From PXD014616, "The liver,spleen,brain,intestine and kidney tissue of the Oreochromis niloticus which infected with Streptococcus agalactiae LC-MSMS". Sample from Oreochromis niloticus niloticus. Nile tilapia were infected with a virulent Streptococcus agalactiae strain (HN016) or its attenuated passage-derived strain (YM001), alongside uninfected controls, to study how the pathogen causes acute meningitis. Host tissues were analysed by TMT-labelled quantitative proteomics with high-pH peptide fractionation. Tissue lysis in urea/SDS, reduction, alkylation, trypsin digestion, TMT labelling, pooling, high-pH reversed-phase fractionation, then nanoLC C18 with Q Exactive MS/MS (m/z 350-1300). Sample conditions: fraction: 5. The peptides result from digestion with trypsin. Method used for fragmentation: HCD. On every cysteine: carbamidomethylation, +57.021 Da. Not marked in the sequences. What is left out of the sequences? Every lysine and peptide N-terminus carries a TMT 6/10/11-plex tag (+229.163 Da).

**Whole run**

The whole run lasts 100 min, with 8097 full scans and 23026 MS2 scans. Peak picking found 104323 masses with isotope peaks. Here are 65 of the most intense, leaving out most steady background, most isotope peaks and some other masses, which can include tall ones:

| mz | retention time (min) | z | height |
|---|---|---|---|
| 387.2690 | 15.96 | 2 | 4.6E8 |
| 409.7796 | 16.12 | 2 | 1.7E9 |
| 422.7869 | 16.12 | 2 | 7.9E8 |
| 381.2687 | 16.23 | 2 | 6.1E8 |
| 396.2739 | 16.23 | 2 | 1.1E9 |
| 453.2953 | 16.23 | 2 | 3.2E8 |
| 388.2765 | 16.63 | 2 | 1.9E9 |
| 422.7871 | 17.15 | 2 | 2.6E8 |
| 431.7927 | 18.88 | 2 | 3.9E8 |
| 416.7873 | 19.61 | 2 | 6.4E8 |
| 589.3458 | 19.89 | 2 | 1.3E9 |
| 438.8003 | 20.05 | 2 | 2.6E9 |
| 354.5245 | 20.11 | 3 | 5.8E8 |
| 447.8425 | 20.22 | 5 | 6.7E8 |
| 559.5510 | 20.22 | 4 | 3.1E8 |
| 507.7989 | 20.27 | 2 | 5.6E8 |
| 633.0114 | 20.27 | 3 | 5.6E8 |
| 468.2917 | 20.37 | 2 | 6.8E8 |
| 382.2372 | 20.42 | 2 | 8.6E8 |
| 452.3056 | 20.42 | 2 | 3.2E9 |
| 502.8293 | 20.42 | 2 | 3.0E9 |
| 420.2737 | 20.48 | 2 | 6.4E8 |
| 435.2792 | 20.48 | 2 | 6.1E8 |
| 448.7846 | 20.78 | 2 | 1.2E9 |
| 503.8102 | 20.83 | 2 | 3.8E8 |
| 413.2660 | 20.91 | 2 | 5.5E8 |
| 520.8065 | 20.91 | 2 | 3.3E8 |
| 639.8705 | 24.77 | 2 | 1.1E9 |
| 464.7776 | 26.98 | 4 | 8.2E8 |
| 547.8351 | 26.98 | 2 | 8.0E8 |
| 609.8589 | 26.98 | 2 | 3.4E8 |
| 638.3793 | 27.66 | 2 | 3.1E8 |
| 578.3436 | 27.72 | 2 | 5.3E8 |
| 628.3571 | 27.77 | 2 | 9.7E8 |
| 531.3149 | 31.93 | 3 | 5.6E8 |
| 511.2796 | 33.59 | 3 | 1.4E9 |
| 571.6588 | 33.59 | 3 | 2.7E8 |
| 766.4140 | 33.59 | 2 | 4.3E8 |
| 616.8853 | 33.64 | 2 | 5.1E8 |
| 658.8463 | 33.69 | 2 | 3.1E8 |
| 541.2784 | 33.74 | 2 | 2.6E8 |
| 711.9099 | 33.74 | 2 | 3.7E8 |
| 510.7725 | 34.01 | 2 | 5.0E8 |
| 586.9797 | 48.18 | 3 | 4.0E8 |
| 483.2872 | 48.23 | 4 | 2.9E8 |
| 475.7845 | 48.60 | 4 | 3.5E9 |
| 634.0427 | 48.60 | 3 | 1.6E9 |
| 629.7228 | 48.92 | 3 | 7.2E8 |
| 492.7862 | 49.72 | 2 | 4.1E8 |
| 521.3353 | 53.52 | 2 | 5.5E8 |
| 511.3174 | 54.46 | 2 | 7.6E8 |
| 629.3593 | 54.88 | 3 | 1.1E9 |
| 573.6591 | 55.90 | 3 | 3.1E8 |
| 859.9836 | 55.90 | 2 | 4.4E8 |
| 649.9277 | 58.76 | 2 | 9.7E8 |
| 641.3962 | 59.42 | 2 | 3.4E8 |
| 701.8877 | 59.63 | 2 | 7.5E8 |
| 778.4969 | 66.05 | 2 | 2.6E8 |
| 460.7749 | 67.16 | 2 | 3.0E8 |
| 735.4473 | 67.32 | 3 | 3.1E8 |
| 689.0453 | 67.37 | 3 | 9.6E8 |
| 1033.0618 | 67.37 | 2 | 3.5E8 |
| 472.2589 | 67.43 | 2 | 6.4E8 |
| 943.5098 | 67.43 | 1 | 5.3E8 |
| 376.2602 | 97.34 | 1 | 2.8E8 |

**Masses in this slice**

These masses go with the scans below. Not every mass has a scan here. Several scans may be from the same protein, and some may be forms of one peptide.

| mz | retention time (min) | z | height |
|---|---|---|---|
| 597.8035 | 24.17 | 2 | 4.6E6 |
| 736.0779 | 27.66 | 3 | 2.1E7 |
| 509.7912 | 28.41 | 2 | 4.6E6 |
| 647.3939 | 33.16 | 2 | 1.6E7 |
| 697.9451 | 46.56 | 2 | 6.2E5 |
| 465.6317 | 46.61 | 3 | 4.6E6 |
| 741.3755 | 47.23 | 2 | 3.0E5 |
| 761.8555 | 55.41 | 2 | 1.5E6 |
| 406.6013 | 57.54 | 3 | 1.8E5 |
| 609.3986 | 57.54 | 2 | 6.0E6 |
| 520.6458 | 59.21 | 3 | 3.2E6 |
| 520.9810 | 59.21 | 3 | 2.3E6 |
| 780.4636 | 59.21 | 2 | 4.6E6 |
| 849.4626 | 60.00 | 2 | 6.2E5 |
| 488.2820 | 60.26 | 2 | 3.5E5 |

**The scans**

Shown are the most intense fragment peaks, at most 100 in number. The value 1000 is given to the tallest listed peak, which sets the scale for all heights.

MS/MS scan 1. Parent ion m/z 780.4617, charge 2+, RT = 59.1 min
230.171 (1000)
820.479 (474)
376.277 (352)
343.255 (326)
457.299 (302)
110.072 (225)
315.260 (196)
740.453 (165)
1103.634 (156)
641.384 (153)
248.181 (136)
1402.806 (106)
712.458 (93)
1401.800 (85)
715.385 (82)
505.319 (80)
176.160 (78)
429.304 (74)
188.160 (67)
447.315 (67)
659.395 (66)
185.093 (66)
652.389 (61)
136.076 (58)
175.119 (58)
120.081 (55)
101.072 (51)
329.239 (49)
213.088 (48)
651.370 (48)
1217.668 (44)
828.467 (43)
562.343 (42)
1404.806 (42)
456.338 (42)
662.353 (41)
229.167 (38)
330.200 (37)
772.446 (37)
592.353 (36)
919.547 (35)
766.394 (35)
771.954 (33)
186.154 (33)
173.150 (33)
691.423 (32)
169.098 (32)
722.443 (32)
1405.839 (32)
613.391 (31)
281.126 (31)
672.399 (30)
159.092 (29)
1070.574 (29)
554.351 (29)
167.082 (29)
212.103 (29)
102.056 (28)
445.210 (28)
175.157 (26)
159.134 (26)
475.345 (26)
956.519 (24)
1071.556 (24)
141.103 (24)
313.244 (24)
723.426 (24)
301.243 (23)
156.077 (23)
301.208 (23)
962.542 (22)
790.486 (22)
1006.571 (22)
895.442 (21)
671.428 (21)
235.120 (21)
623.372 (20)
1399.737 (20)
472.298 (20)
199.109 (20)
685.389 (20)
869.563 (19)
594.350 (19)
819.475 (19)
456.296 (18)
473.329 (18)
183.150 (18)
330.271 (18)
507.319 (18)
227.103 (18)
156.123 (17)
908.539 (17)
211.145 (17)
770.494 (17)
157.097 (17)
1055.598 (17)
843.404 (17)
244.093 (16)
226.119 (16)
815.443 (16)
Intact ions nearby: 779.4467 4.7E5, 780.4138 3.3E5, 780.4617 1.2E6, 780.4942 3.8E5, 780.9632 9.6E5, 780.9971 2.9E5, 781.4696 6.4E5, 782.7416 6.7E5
Top candidate: LNPSVPAFEK
Match confidence: 0.99
Source protein: Epoxide hydrolase 2, cytoplasmic (ephx2, A0A669D9J7)
Peak identities: immonium E (102.06), immonium F (120.08), internal PA-CO (141.10), internal PS-CO (157.10), internal PS-H2O (167.08), internal PA (169.10), internal PS (185.09), internal NP (212.10), tag ion (230.17), a1 (315.26), b1 (343.26), y1 (376.28), a2 (429.30), internal PAFE (445.21), b2 (457.30), y2 (505.32), b3 (554.35), a4 (613.39), b4-H2O (623.37), b4 (641.38), y3 (652.39), a5 (712.46), b5-H2O (722.44), y4 (723.43), b5 (740.45), prec-NH3++ (771.95), y5 (820.48), b7 (908.54), y6 (919.55), y7 (1006.57), y8 (1103.63), y9 (1217.67)

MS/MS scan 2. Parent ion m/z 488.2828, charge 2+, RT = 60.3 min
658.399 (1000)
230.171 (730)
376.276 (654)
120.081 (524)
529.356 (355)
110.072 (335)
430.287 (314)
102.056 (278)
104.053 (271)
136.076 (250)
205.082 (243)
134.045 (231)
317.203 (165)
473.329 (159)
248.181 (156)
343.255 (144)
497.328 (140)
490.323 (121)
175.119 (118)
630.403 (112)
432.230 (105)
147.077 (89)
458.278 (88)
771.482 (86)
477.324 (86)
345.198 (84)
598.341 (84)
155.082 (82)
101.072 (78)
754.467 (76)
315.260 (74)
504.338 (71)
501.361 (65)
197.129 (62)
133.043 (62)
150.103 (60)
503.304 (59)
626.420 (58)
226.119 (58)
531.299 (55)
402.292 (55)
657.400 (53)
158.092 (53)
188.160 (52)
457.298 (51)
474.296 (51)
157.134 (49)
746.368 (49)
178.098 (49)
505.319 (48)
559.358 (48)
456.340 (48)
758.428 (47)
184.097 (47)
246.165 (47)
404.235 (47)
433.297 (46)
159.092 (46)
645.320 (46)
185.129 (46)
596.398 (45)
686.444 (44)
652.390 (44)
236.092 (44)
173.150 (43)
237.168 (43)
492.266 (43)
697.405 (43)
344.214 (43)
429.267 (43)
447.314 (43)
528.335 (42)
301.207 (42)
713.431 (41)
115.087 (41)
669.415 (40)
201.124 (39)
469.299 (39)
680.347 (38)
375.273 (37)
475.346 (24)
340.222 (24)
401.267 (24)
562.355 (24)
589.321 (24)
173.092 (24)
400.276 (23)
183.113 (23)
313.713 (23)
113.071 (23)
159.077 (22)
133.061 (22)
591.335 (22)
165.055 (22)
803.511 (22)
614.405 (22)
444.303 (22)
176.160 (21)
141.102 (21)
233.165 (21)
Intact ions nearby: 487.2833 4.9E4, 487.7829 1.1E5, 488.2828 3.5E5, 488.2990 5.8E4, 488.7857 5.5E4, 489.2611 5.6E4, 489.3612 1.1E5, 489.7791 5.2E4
Top candidate: not identified

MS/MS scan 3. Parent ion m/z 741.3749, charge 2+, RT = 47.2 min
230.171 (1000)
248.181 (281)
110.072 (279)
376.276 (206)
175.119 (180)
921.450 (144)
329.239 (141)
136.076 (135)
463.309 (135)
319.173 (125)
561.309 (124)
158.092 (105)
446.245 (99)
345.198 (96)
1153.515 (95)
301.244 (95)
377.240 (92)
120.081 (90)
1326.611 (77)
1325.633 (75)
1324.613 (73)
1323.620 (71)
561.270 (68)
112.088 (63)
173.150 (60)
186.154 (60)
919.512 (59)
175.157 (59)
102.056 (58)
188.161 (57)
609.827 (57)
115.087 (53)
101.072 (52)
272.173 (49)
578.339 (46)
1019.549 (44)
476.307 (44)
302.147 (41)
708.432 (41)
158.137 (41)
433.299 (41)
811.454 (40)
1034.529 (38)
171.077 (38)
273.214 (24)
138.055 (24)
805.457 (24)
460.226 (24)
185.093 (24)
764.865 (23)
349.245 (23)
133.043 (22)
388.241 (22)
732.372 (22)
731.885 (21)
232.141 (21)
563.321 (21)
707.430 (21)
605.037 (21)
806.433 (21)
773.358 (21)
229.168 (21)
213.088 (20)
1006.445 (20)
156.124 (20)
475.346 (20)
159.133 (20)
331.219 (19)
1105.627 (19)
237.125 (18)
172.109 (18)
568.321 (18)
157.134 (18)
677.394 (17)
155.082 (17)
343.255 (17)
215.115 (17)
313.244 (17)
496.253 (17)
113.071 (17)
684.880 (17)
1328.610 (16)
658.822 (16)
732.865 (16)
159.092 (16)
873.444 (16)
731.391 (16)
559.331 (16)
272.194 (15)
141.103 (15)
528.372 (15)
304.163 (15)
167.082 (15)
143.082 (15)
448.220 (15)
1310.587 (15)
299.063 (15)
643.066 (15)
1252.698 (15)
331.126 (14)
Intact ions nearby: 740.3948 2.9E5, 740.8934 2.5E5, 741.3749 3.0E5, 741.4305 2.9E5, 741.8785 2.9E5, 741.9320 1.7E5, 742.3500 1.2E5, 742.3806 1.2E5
Top candidate: VFSNEDIESGR
Match confidence: 0.99
Source protein: Chondroitin sulfate proteoglycan 4 (CSPG4, A0A669AVZ0)
Peak identities: immonium E (102.06), immonium R-NH3 (112.09), immonium F (120.08), y1-NH3 (158.09), y1 (175.12), y2-NH3 (215.12), tag ion (230.17), y2 (232.14), a1 (301.24), y3-NH3 (302.15), y3 (319.17), b1 (329.24), internal SNE (331.13), y4 (448.22), b2 (476.31), y5 (561.31), b4 (677.39), prec-H2O++ (732.37), prec-NH3++ (732.87), b5 (806.43), b6 (921.45), y9 (1006.45), b7 (1034.53), y10 (1153.52)

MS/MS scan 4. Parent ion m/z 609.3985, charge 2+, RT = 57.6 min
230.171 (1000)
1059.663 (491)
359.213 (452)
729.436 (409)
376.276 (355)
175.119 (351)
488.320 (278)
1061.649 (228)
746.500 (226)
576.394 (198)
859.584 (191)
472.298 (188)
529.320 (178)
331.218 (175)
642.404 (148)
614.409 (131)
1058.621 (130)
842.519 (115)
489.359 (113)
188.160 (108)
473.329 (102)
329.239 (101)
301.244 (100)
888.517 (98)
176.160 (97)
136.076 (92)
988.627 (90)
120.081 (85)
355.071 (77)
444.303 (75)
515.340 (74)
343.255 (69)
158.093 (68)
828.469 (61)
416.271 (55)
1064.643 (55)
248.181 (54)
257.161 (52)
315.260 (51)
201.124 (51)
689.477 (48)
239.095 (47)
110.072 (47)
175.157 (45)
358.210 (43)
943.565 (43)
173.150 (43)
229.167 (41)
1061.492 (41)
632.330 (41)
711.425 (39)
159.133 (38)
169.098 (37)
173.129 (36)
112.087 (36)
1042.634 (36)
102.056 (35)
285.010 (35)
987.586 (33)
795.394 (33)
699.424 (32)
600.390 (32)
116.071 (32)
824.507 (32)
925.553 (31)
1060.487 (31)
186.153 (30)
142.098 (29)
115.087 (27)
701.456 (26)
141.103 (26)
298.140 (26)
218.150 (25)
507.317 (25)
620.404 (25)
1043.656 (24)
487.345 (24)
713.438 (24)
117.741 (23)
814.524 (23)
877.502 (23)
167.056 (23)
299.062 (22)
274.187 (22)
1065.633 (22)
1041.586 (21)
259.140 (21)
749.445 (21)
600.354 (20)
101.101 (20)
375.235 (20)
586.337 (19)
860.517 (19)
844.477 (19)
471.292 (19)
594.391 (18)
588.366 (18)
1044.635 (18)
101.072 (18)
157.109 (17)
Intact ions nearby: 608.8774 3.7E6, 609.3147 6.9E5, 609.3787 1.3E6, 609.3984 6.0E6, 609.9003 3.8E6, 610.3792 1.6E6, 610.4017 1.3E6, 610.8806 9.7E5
Top candidate: ELGLSLK
Match confidence: 0.99
Source protein: Persulfide dioxygenase ETHE1, mitochondrial (ETHE1, A0A669BDB8)
Peak identities: immonium E (102.06), tag ion (230.17), a1 (331.22), b1 (359.21), y1 (376.28), a2 (444.30), b2 (472.30), y2 (489.36), b3 (529.32), y3 (576.39), prec-H2O++ (600.39), a4 (614.41), b4 (642.40), y4 (689.48), b5-H2O (711.43), b5 (729.44), y5 (746.50), a6 (814.52), b6-H2O (824.51), b6 (842.52), y6 (859.58)

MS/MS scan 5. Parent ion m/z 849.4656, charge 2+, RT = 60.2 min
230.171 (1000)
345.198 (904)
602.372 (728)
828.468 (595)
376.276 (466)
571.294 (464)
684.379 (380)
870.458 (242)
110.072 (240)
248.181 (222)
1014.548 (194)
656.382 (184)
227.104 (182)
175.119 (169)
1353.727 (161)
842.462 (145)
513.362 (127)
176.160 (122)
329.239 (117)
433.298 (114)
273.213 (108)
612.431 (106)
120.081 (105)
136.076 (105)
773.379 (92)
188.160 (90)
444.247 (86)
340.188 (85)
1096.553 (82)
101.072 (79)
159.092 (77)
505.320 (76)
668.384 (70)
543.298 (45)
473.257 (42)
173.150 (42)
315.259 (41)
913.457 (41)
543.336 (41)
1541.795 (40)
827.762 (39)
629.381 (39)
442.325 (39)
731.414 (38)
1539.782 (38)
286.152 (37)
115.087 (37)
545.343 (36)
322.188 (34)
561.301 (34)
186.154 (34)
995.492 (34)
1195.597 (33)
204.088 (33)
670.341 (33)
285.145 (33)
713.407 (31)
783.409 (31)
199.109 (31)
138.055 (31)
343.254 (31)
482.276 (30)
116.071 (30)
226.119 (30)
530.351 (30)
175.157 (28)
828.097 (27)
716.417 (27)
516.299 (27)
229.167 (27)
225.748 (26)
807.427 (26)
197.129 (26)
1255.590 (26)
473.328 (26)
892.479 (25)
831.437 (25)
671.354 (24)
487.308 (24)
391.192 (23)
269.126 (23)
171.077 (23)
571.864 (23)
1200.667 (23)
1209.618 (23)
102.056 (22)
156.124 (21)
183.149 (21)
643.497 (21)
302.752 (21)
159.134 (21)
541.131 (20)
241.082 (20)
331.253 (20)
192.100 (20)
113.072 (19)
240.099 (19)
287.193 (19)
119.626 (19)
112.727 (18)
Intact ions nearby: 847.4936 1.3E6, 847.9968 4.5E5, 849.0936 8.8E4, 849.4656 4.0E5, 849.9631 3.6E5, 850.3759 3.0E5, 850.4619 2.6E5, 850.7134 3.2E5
Top candidate: DPEIWPEPEK
Match confidence: 0.99
Source protein: Cytochrome P450 3A (LOC100700772, A0A669CSN5)
Peak identities: immonium E (102.06), immonium W (159.09), internal PE-CO (199.11), internal PE (227.10), tag ion (230.17), internal PEI (340.19), b1 (345.20), y1 (376.28), y2-H2O (487.31), y2 (505.32), a3 (543.30), b3 (571.29), y3 (602.37), a4 (656.38), b4 (684.38), y4-H2O (713.41), y4 (731.41), y5 (828.47), a5 (842.46), b5 (870.46), y6 (1014.55), b7 (1096.55), y9 (1353.73)

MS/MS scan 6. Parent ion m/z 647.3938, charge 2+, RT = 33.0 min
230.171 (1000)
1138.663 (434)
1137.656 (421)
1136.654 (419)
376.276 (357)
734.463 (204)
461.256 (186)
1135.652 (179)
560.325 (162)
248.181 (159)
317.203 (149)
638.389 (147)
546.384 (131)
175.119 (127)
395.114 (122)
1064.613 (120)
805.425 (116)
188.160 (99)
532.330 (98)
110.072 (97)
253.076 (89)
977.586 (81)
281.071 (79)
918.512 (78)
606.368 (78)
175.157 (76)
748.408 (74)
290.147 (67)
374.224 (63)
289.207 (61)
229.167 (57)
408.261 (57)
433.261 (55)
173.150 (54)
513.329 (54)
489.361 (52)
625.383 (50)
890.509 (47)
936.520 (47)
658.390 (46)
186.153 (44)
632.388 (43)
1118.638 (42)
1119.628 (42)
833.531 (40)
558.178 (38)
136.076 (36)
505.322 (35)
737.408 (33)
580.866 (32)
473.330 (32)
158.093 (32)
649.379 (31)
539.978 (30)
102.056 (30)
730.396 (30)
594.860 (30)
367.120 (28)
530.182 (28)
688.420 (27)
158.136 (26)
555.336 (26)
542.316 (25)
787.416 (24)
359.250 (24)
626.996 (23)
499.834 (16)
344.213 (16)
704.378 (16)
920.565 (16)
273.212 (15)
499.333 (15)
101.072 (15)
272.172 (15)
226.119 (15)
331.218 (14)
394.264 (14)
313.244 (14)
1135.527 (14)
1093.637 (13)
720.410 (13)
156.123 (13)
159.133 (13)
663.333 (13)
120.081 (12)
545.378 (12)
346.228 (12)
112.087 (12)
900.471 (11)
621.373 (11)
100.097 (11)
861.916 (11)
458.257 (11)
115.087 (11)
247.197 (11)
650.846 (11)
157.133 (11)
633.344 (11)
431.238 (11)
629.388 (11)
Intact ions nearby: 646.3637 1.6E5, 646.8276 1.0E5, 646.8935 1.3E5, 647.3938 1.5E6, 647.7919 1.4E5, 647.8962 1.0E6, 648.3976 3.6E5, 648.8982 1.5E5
Top candidate: SGSMRIGK
Match confidence: 0.60
Competing matches: something unlisted (0.40)
Source protein: MORC family CW-type zinc finger 2 (MORC2, I3K7J4), if the peptide is right
Peak identities: immonium R-NH3 (112.09), tag ion (230.17), a1 (289.21), b1 (317.20), a2 (346.23), y1-NH3 (359.25), b2 (374.22), y1 (376.28), b6++ (431.24), a3 (433.26), internal MRIG (458.26), b3 (461.26), y3 (546.38), prec-H2O++ (638.39), a5 (720.41), b5-H2O (730.40), b5 (748.41), y5 (833.53), a7 (890.51), b7 (918.51), y6 (920.57), y7 (977.59)

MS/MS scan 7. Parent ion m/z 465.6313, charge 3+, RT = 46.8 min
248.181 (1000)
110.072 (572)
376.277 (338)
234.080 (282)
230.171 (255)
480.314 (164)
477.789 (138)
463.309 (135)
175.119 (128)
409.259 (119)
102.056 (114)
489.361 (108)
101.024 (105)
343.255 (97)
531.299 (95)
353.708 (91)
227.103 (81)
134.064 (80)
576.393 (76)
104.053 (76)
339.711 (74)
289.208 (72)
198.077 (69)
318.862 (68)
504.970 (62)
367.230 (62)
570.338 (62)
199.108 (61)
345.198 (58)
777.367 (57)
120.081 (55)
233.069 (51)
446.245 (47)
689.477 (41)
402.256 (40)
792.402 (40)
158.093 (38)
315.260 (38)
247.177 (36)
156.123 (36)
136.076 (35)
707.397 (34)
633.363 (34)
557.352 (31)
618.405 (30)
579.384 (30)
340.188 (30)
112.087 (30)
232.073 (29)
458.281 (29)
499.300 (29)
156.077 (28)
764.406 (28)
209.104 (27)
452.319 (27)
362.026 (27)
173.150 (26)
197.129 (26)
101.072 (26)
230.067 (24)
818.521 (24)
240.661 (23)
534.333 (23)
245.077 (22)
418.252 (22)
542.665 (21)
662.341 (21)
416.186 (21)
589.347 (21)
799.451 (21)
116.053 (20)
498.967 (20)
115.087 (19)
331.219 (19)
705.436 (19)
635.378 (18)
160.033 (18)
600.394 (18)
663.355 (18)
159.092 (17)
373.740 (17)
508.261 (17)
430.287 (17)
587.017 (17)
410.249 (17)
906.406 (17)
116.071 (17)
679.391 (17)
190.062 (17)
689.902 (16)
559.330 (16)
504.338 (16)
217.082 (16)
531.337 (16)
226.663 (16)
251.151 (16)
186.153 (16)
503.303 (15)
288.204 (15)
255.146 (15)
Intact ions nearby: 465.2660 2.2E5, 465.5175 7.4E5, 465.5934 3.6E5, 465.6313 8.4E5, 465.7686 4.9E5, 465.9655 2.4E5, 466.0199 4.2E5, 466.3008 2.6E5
Top candidate: IHPELLSK
Match confidence: 0.99
Source protein: Core histone macro-H2A (MACROH2A2, I3JRI9)
Peak identities: immonium E (102.06), immonium H (110.07), tag ion (230.17), b2++ (240.66), a1 (315.26), internal PEL (340.19), b1 (343.26), b4++ (353.71), y1 (376.28), b5++ (410.25), a2 (452.32), y2 (463.31), b2 (480.31), y3 (576.39), y4 (689.48), y5 (818.52)

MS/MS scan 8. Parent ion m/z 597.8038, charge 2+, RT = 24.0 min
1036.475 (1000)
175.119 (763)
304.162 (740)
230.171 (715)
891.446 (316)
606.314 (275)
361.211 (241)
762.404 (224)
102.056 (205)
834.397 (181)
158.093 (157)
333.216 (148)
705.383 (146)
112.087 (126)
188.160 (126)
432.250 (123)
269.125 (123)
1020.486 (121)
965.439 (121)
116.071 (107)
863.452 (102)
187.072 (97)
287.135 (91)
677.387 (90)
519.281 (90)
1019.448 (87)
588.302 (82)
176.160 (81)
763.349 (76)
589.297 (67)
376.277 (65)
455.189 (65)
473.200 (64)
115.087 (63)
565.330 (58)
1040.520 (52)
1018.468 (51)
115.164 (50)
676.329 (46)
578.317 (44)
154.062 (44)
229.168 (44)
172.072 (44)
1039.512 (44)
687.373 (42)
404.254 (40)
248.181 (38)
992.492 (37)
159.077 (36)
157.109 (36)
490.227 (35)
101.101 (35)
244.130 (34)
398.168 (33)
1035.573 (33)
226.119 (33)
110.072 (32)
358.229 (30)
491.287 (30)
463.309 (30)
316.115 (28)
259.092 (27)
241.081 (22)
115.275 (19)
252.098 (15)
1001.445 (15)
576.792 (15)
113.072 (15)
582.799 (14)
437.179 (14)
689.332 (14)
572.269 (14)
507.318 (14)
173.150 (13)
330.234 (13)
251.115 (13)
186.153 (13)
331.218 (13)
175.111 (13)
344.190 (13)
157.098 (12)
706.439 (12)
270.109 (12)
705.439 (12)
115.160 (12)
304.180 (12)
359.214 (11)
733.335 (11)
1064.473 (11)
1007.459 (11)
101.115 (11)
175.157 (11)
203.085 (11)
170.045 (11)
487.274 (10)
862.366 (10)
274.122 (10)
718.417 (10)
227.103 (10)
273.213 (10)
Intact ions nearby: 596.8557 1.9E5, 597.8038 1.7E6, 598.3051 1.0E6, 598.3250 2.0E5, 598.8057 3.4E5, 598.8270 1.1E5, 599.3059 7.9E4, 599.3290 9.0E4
Top candidate: MASSVGEER
Match confidence: 0.99
Source protein: a variant or close relative of Persulfide dioxygenase ETHE1, mitochondrial (ETHE1, A0A669BDB8)
Peak identities: immonium E (102.06), immonium R-NH3 (112.09), internal VG (157.10), y1-H2O (157.11), y1-NH3 (158.09), internal AS (159.08), y1 (175.12), internal GE (187.07), internal SVG-H2O (226.12), tag ion (230.17), internal EE-H2O (241.08), internal SVG (244.13), internal EE (259.09), y2-NH3 (287.14), y2 (304.16), internal GEE (316.12), a1 (333.22), b1 (361.21), a2 (404.25), b2 (432.25), y4-NH3 (473.20), y4 (490.23), a3 (491.29), b3 (519.28), y5-NH3 (572.27), a4 (578.32), b4-H2O (588.30), y5 (589.30), b4 (606.31), y6 (676.33), a5 (677.39), b5-H2O (687.37), b5 (705.38), b6 (762.40), y8 (834.40), a7 (863.45), b7 (891.45), a8 (992.49), b8 (1020.49)

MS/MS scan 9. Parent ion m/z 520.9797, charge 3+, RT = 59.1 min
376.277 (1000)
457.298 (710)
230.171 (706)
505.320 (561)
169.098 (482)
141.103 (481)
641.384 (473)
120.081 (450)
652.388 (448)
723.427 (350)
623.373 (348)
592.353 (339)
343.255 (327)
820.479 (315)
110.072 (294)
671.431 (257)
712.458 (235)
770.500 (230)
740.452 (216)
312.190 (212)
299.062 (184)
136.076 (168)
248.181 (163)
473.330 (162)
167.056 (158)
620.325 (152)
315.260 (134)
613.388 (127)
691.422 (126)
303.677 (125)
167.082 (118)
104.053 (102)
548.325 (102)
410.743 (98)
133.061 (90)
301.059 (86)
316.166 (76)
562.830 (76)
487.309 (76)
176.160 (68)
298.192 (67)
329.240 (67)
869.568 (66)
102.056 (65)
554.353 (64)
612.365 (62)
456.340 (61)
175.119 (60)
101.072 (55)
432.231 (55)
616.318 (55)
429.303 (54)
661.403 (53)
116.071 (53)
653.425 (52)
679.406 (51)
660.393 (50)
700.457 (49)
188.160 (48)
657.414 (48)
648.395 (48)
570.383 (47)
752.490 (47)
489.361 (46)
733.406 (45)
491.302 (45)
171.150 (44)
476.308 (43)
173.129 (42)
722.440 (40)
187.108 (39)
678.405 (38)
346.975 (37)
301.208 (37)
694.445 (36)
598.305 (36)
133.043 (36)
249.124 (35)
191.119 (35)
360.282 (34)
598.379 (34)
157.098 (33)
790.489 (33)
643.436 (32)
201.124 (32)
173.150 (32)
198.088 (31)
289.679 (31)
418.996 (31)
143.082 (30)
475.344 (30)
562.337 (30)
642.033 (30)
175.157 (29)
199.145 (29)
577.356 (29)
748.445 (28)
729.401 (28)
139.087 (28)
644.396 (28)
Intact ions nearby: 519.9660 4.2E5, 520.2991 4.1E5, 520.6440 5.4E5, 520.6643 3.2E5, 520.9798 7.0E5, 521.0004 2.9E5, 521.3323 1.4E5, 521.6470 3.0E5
Top candidate: LNPSVPAFEK picked at isotope +1
Match confidence: 0.99
Source protein: Epoxide hydrolase 2, cytoplasmic (ephx2, A0A669D9J7)
Peak identities: immonium E (102.06), immonium F (120.08), internal PA-CO (141.10), internal PA (169.10), internal SV (187.11), tag ion (230.17), a1 (315.26), internal PAF (316.17), b1 (343.26), y1 (376.28), y5++ (410.74), a2 (429.30), b2 (457.30), y2-H2O (487.31), y2 (505.32), b3 (554.35), a4 (613.39), b4-H2O (623.37), b4 (641.38), y3 (652.39), a5 (712.46), b5-H2O (722.44), y4 (723.43), b5 (740.45), y5 (820.48)

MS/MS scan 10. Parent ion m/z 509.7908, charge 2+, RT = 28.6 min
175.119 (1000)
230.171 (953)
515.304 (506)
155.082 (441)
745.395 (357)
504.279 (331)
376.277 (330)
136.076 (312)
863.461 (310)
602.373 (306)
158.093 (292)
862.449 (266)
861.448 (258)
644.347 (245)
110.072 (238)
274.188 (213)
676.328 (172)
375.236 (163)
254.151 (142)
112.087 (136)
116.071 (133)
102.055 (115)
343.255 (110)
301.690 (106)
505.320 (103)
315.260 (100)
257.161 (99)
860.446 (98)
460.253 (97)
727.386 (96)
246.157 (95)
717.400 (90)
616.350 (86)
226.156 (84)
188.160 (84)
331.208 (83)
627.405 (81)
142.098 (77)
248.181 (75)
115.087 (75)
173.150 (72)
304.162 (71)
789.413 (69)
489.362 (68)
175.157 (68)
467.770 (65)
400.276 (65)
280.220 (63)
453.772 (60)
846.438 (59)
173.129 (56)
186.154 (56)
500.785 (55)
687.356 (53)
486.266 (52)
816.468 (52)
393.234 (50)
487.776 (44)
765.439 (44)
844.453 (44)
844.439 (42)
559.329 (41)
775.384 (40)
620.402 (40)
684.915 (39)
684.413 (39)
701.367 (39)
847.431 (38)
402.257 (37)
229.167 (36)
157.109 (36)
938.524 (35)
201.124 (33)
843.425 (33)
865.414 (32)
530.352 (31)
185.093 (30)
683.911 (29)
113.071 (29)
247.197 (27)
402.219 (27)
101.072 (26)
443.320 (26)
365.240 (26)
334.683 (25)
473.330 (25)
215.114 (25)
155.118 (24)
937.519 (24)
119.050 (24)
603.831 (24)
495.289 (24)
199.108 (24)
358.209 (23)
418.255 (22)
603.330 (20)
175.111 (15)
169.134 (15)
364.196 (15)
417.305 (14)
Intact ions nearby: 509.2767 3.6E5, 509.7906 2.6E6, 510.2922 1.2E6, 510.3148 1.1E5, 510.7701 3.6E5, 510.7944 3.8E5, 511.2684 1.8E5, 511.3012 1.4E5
Top candidate: LGDETVR
Match confidence: 0.99
Source protein: Cell cycle associated protein 1b (CAPRIN1, I3JP30)
Peak identities: immonium E (102.06), immonium R-NH3 (112.09), y1-H2O (157.11), y1-NH3 (158.09), y1 (175.12), tag ion (230.17), y2-NH3 (257.16), y2 (274.19), a1 (315.26), b1 (343.26), y3-NH3 (358.21), y3 (375.24), b2 (400.28), y4-H2O (486.27), prec-H2O++ (500.79), y4 (504.28), b3 (515.30), a4 (616.35), b4 (644.35), y6 (676.33), a5 (717.40), b5-H2O (727.39), b5 (745.40)

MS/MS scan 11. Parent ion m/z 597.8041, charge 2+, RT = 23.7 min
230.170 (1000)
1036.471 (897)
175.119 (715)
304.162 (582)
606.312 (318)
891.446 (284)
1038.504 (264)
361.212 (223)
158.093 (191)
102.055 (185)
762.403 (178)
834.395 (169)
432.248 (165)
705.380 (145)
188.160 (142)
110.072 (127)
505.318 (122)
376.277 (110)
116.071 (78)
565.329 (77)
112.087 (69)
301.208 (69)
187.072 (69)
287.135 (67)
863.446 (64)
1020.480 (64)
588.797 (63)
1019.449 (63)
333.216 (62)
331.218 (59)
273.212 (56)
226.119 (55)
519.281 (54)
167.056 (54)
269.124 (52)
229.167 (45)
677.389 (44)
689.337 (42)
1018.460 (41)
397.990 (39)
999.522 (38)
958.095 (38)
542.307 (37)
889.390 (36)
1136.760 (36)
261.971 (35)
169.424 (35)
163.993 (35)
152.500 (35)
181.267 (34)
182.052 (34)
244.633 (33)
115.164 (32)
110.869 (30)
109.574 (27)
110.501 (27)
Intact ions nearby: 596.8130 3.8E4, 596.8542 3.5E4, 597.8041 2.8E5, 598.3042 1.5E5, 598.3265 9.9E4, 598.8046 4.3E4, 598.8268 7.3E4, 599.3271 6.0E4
The same precursor as scan 8 and at about the same time. The peaks in common include scan 8's b4, b5, b6, b7, b8, y1, y2 and y8.
Top candidate: MASSVGEER
Match confidence: 0.99
Source protein: a variant or close relative of Persulfide dioxygenase ETHE1, mitochondrial (ETHE1, A0A669BDB8)
Peak identities: immonium E (102.06), immonium R-NH3 (112.09), y1-NH3 (158.09), y1 (175.12), internal GE (187.07), tag ion (230.17), y2-NH3 (287.14), y2 (304.16), a1 (333.22), b1 (361.21), b2 (432.25), b3 (519.28), prec-H2O++ (588.80), b4 (606.31), a5 (677.39), b5 (705.38), b6 (762.40), y8 (834.40), a7 (863.45), b7 (891.45), b8 (1020.48)

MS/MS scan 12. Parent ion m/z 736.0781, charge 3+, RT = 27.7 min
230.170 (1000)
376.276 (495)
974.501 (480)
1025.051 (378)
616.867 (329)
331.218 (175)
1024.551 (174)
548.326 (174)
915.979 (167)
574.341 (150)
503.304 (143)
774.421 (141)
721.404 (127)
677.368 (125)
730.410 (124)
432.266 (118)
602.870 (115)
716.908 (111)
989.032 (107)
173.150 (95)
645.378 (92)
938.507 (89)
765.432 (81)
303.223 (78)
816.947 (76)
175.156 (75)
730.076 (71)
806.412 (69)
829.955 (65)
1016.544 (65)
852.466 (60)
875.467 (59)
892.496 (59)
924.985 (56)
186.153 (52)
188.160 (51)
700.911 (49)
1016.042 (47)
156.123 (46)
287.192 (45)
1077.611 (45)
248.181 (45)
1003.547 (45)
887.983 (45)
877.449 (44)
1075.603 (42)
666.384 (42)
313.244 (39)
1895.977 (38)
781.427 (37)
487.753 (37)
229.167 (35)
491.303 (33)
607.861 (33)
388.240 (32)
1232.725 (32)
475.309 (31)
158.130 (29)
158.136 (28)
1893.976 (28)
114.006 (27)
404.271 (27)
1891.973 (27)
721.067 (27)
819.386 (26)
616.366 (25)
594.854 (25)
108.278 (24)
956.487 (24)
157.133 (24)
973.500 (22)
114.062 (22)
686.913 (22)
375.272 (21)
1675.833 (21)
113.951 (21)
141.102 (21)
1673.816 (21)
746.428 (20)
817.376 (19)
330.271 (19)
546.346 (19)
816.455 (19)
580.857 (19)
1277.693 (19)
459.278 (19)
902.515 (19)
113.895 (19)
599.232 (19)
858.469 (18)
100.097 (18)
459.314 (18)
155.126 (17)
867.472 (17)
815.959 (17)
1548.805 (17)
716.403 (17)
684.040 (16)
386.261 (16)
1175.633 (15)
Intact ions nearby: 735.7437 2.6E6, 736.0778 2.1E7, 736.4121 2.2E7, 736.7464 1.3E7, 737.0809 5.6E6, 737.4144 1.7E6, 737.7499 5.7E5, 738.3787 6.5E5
Top candidate: TTAAAETKPAEEGDK
Match confidence: 0.99
Source protein: A kinase (PRKA) anchor protein 8-like (akap8l, I3J7G2)
Peak identities: tag ion (230.17), a1 (303.22), b1 (331.22), y1 (376.28), a2 (404.27), b2 (432.27), internal TK (459.31), a3 (475.31), y7++ (487.75), y2 (491.30), b3 (503.30), a4 (546.35), y3 (548.33), b4 (574.34), internal PAEEGD (599.23), b8-H2O++ (607.86), b8++ (616.87), b5 (645.38), y8++ (666.38), y4 (677.37), b10++ (700.91), y9++ (716.91), prec-H2O+++ (730.08), prec-NH3+++ (730.41), a6 (746.43), b11++ (765.43), b6 (774.42), y10++ (781.43), y5 (806.41), y11++ (816.95), b12++ (829.96), y12++ (852.47), b13++ (858.47), b7 (875.47), y6 (877.45), y13++ (887.98), b14++ (915.98), y14++ (938.51), y7-H2O (956.49), y7 (974.50), b8 (1232.73)

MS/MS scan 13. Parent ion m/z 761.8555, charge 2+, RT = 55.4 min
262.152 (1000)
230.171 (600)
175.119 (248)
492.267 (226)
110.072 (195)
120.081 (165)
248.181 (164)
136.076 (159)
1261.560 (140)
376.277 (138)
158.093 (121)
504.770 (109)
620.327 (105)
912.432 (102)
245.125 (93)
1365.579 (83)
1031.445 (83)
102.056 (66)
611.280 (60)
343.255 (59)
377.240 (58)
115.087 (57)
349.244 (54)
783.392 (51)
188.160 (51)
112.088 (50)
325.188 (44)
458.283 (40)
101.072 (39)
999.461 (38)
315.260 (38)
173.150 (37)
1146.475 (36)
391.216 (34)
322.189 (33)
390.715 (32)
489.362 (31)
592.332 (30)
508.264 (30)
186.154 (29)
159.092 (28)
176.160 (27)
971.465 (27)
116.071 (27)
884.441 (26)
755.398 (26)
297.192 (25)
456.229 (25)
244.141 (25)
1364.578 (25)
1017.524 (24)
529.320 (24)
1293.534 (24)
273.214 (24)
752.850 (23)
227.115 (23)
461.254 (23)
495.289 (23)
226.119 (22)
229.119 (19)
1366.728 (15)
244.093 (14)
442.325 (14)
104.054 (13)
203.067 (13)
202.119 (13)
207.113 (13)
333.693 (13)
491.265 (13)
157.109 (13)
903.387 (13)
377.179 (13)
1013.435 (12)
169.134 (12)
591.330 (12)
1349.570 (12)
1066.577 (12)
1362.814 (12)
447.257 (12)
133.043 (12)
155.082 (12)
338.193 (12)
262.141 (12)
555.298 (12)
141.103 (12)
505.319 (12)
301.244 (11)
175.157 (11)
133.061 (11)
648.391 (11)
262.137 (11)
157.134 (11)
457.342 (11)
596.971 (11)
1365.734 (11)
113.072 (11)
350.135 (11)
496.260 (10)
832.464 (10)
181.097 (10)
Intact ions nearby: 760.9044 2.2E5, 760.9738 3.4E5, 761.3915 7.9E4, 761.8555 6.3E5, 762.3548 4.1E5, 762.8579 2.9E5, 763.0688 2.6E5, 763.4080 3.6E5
Top candidate: FDQYESFDSR
Match confidence: 0.99
Source protein: A kinase (PRKA) anchor protein 8-like (akap8l, I3J7G2)
Peak identities: immonium Q (101.07), immonium E (102.06), immonium R-NH3 (112.09), immonium F (120.08), immonium Y (136.08), y1-H2O (157.11), y1-NH3 (158.09), y1 (175.12), internal DS (203.07), tag ion (230.17), internal DQ (244.09), y2-H2O (244.14), y2-NH3 (245.13), y2 (262.15), a1 (349.24), internal SFD (350.14), y3 (377.18), b1 (377.24), b2 (492.27), a3 (592.33), y5 (611.28), b3 (620.33), prec-H2O++ (752.85), a4 (755.40), b4 (783.39), a5 (884.44), y7 (903.39), b5 (912.43), a6 (971.47), b6 (999.46), y8-H2O (1013.44), y8 (1031.45), y9 (1146.48), b8 (1261.56)

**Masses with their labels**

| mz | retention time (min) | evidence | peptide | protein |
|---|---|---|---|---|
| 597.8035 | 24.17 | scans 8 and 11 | MASSVGEER | a variant or close relative of ETHE1 |
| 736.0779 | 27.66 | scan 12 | TTAAAETKPAEEGDK | akap8l |
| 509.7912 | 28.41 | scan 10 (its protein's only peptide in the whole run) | LGDETVR | CAPRIN1 (rests on one peptide) |
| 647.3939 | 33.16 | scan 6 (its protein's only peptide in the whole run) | SGSMRIGK (uncertain) | MORC2, if the peptide is right (rests on one peptide) |
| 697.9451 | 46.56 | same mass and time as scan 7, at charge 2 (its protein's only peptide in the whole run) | IHPELLSK | MACROH2A2 (rests on one peptide) |
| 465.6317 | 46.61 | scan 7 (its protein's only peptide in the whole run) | IHPELLSK | MACROH2A2 (rests on one peptide) |
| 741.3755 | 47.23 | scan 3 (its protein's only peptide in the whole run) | VFSNEDIESGR | CSPG4 (rests on one peptide) |
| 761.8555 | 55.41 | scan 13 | FDQYESFDSR | akap8l |
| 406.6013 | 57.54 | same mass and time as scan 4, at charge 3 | ELGLSLK | ETHE1 |
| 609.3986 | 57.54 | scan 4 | ELGLSLK | ETHE1 |
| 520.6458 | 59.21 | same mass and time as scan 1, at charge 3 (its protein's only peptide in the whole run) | LNPSVPAFEK | ephx2 (rests on one peptide) |
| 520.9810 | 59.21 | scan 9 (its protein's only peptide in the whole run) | LNPSVPAFEK picked at isotope +1 | ephx2 (rests on one peptide) |
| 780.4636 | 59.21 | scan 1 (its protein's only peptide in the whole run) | LNPSVPAFEK | ephx2 (rests on one peptide) |
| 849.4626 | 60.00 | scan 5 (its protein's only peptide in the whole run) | DPEIWPEPEK | Cytochrome P450 3A (A0A669CSN5) (rests on one peptide) |
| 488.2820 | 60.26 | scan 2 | no label | - |

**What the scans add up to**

- Scans 4, 8 and 11: 2 peptides of Persulfide dioxygenase ETHE1, mitochondrial (ETHE1, A0A669BDB8) or of its close relatives.
- Scans 12 and 13: 2 peptides of A kinase (PRKA) anchor protein 8-like (akap8l, I3J7G2). These scans cover residues 96-105 and 347-361 of its 739 residues.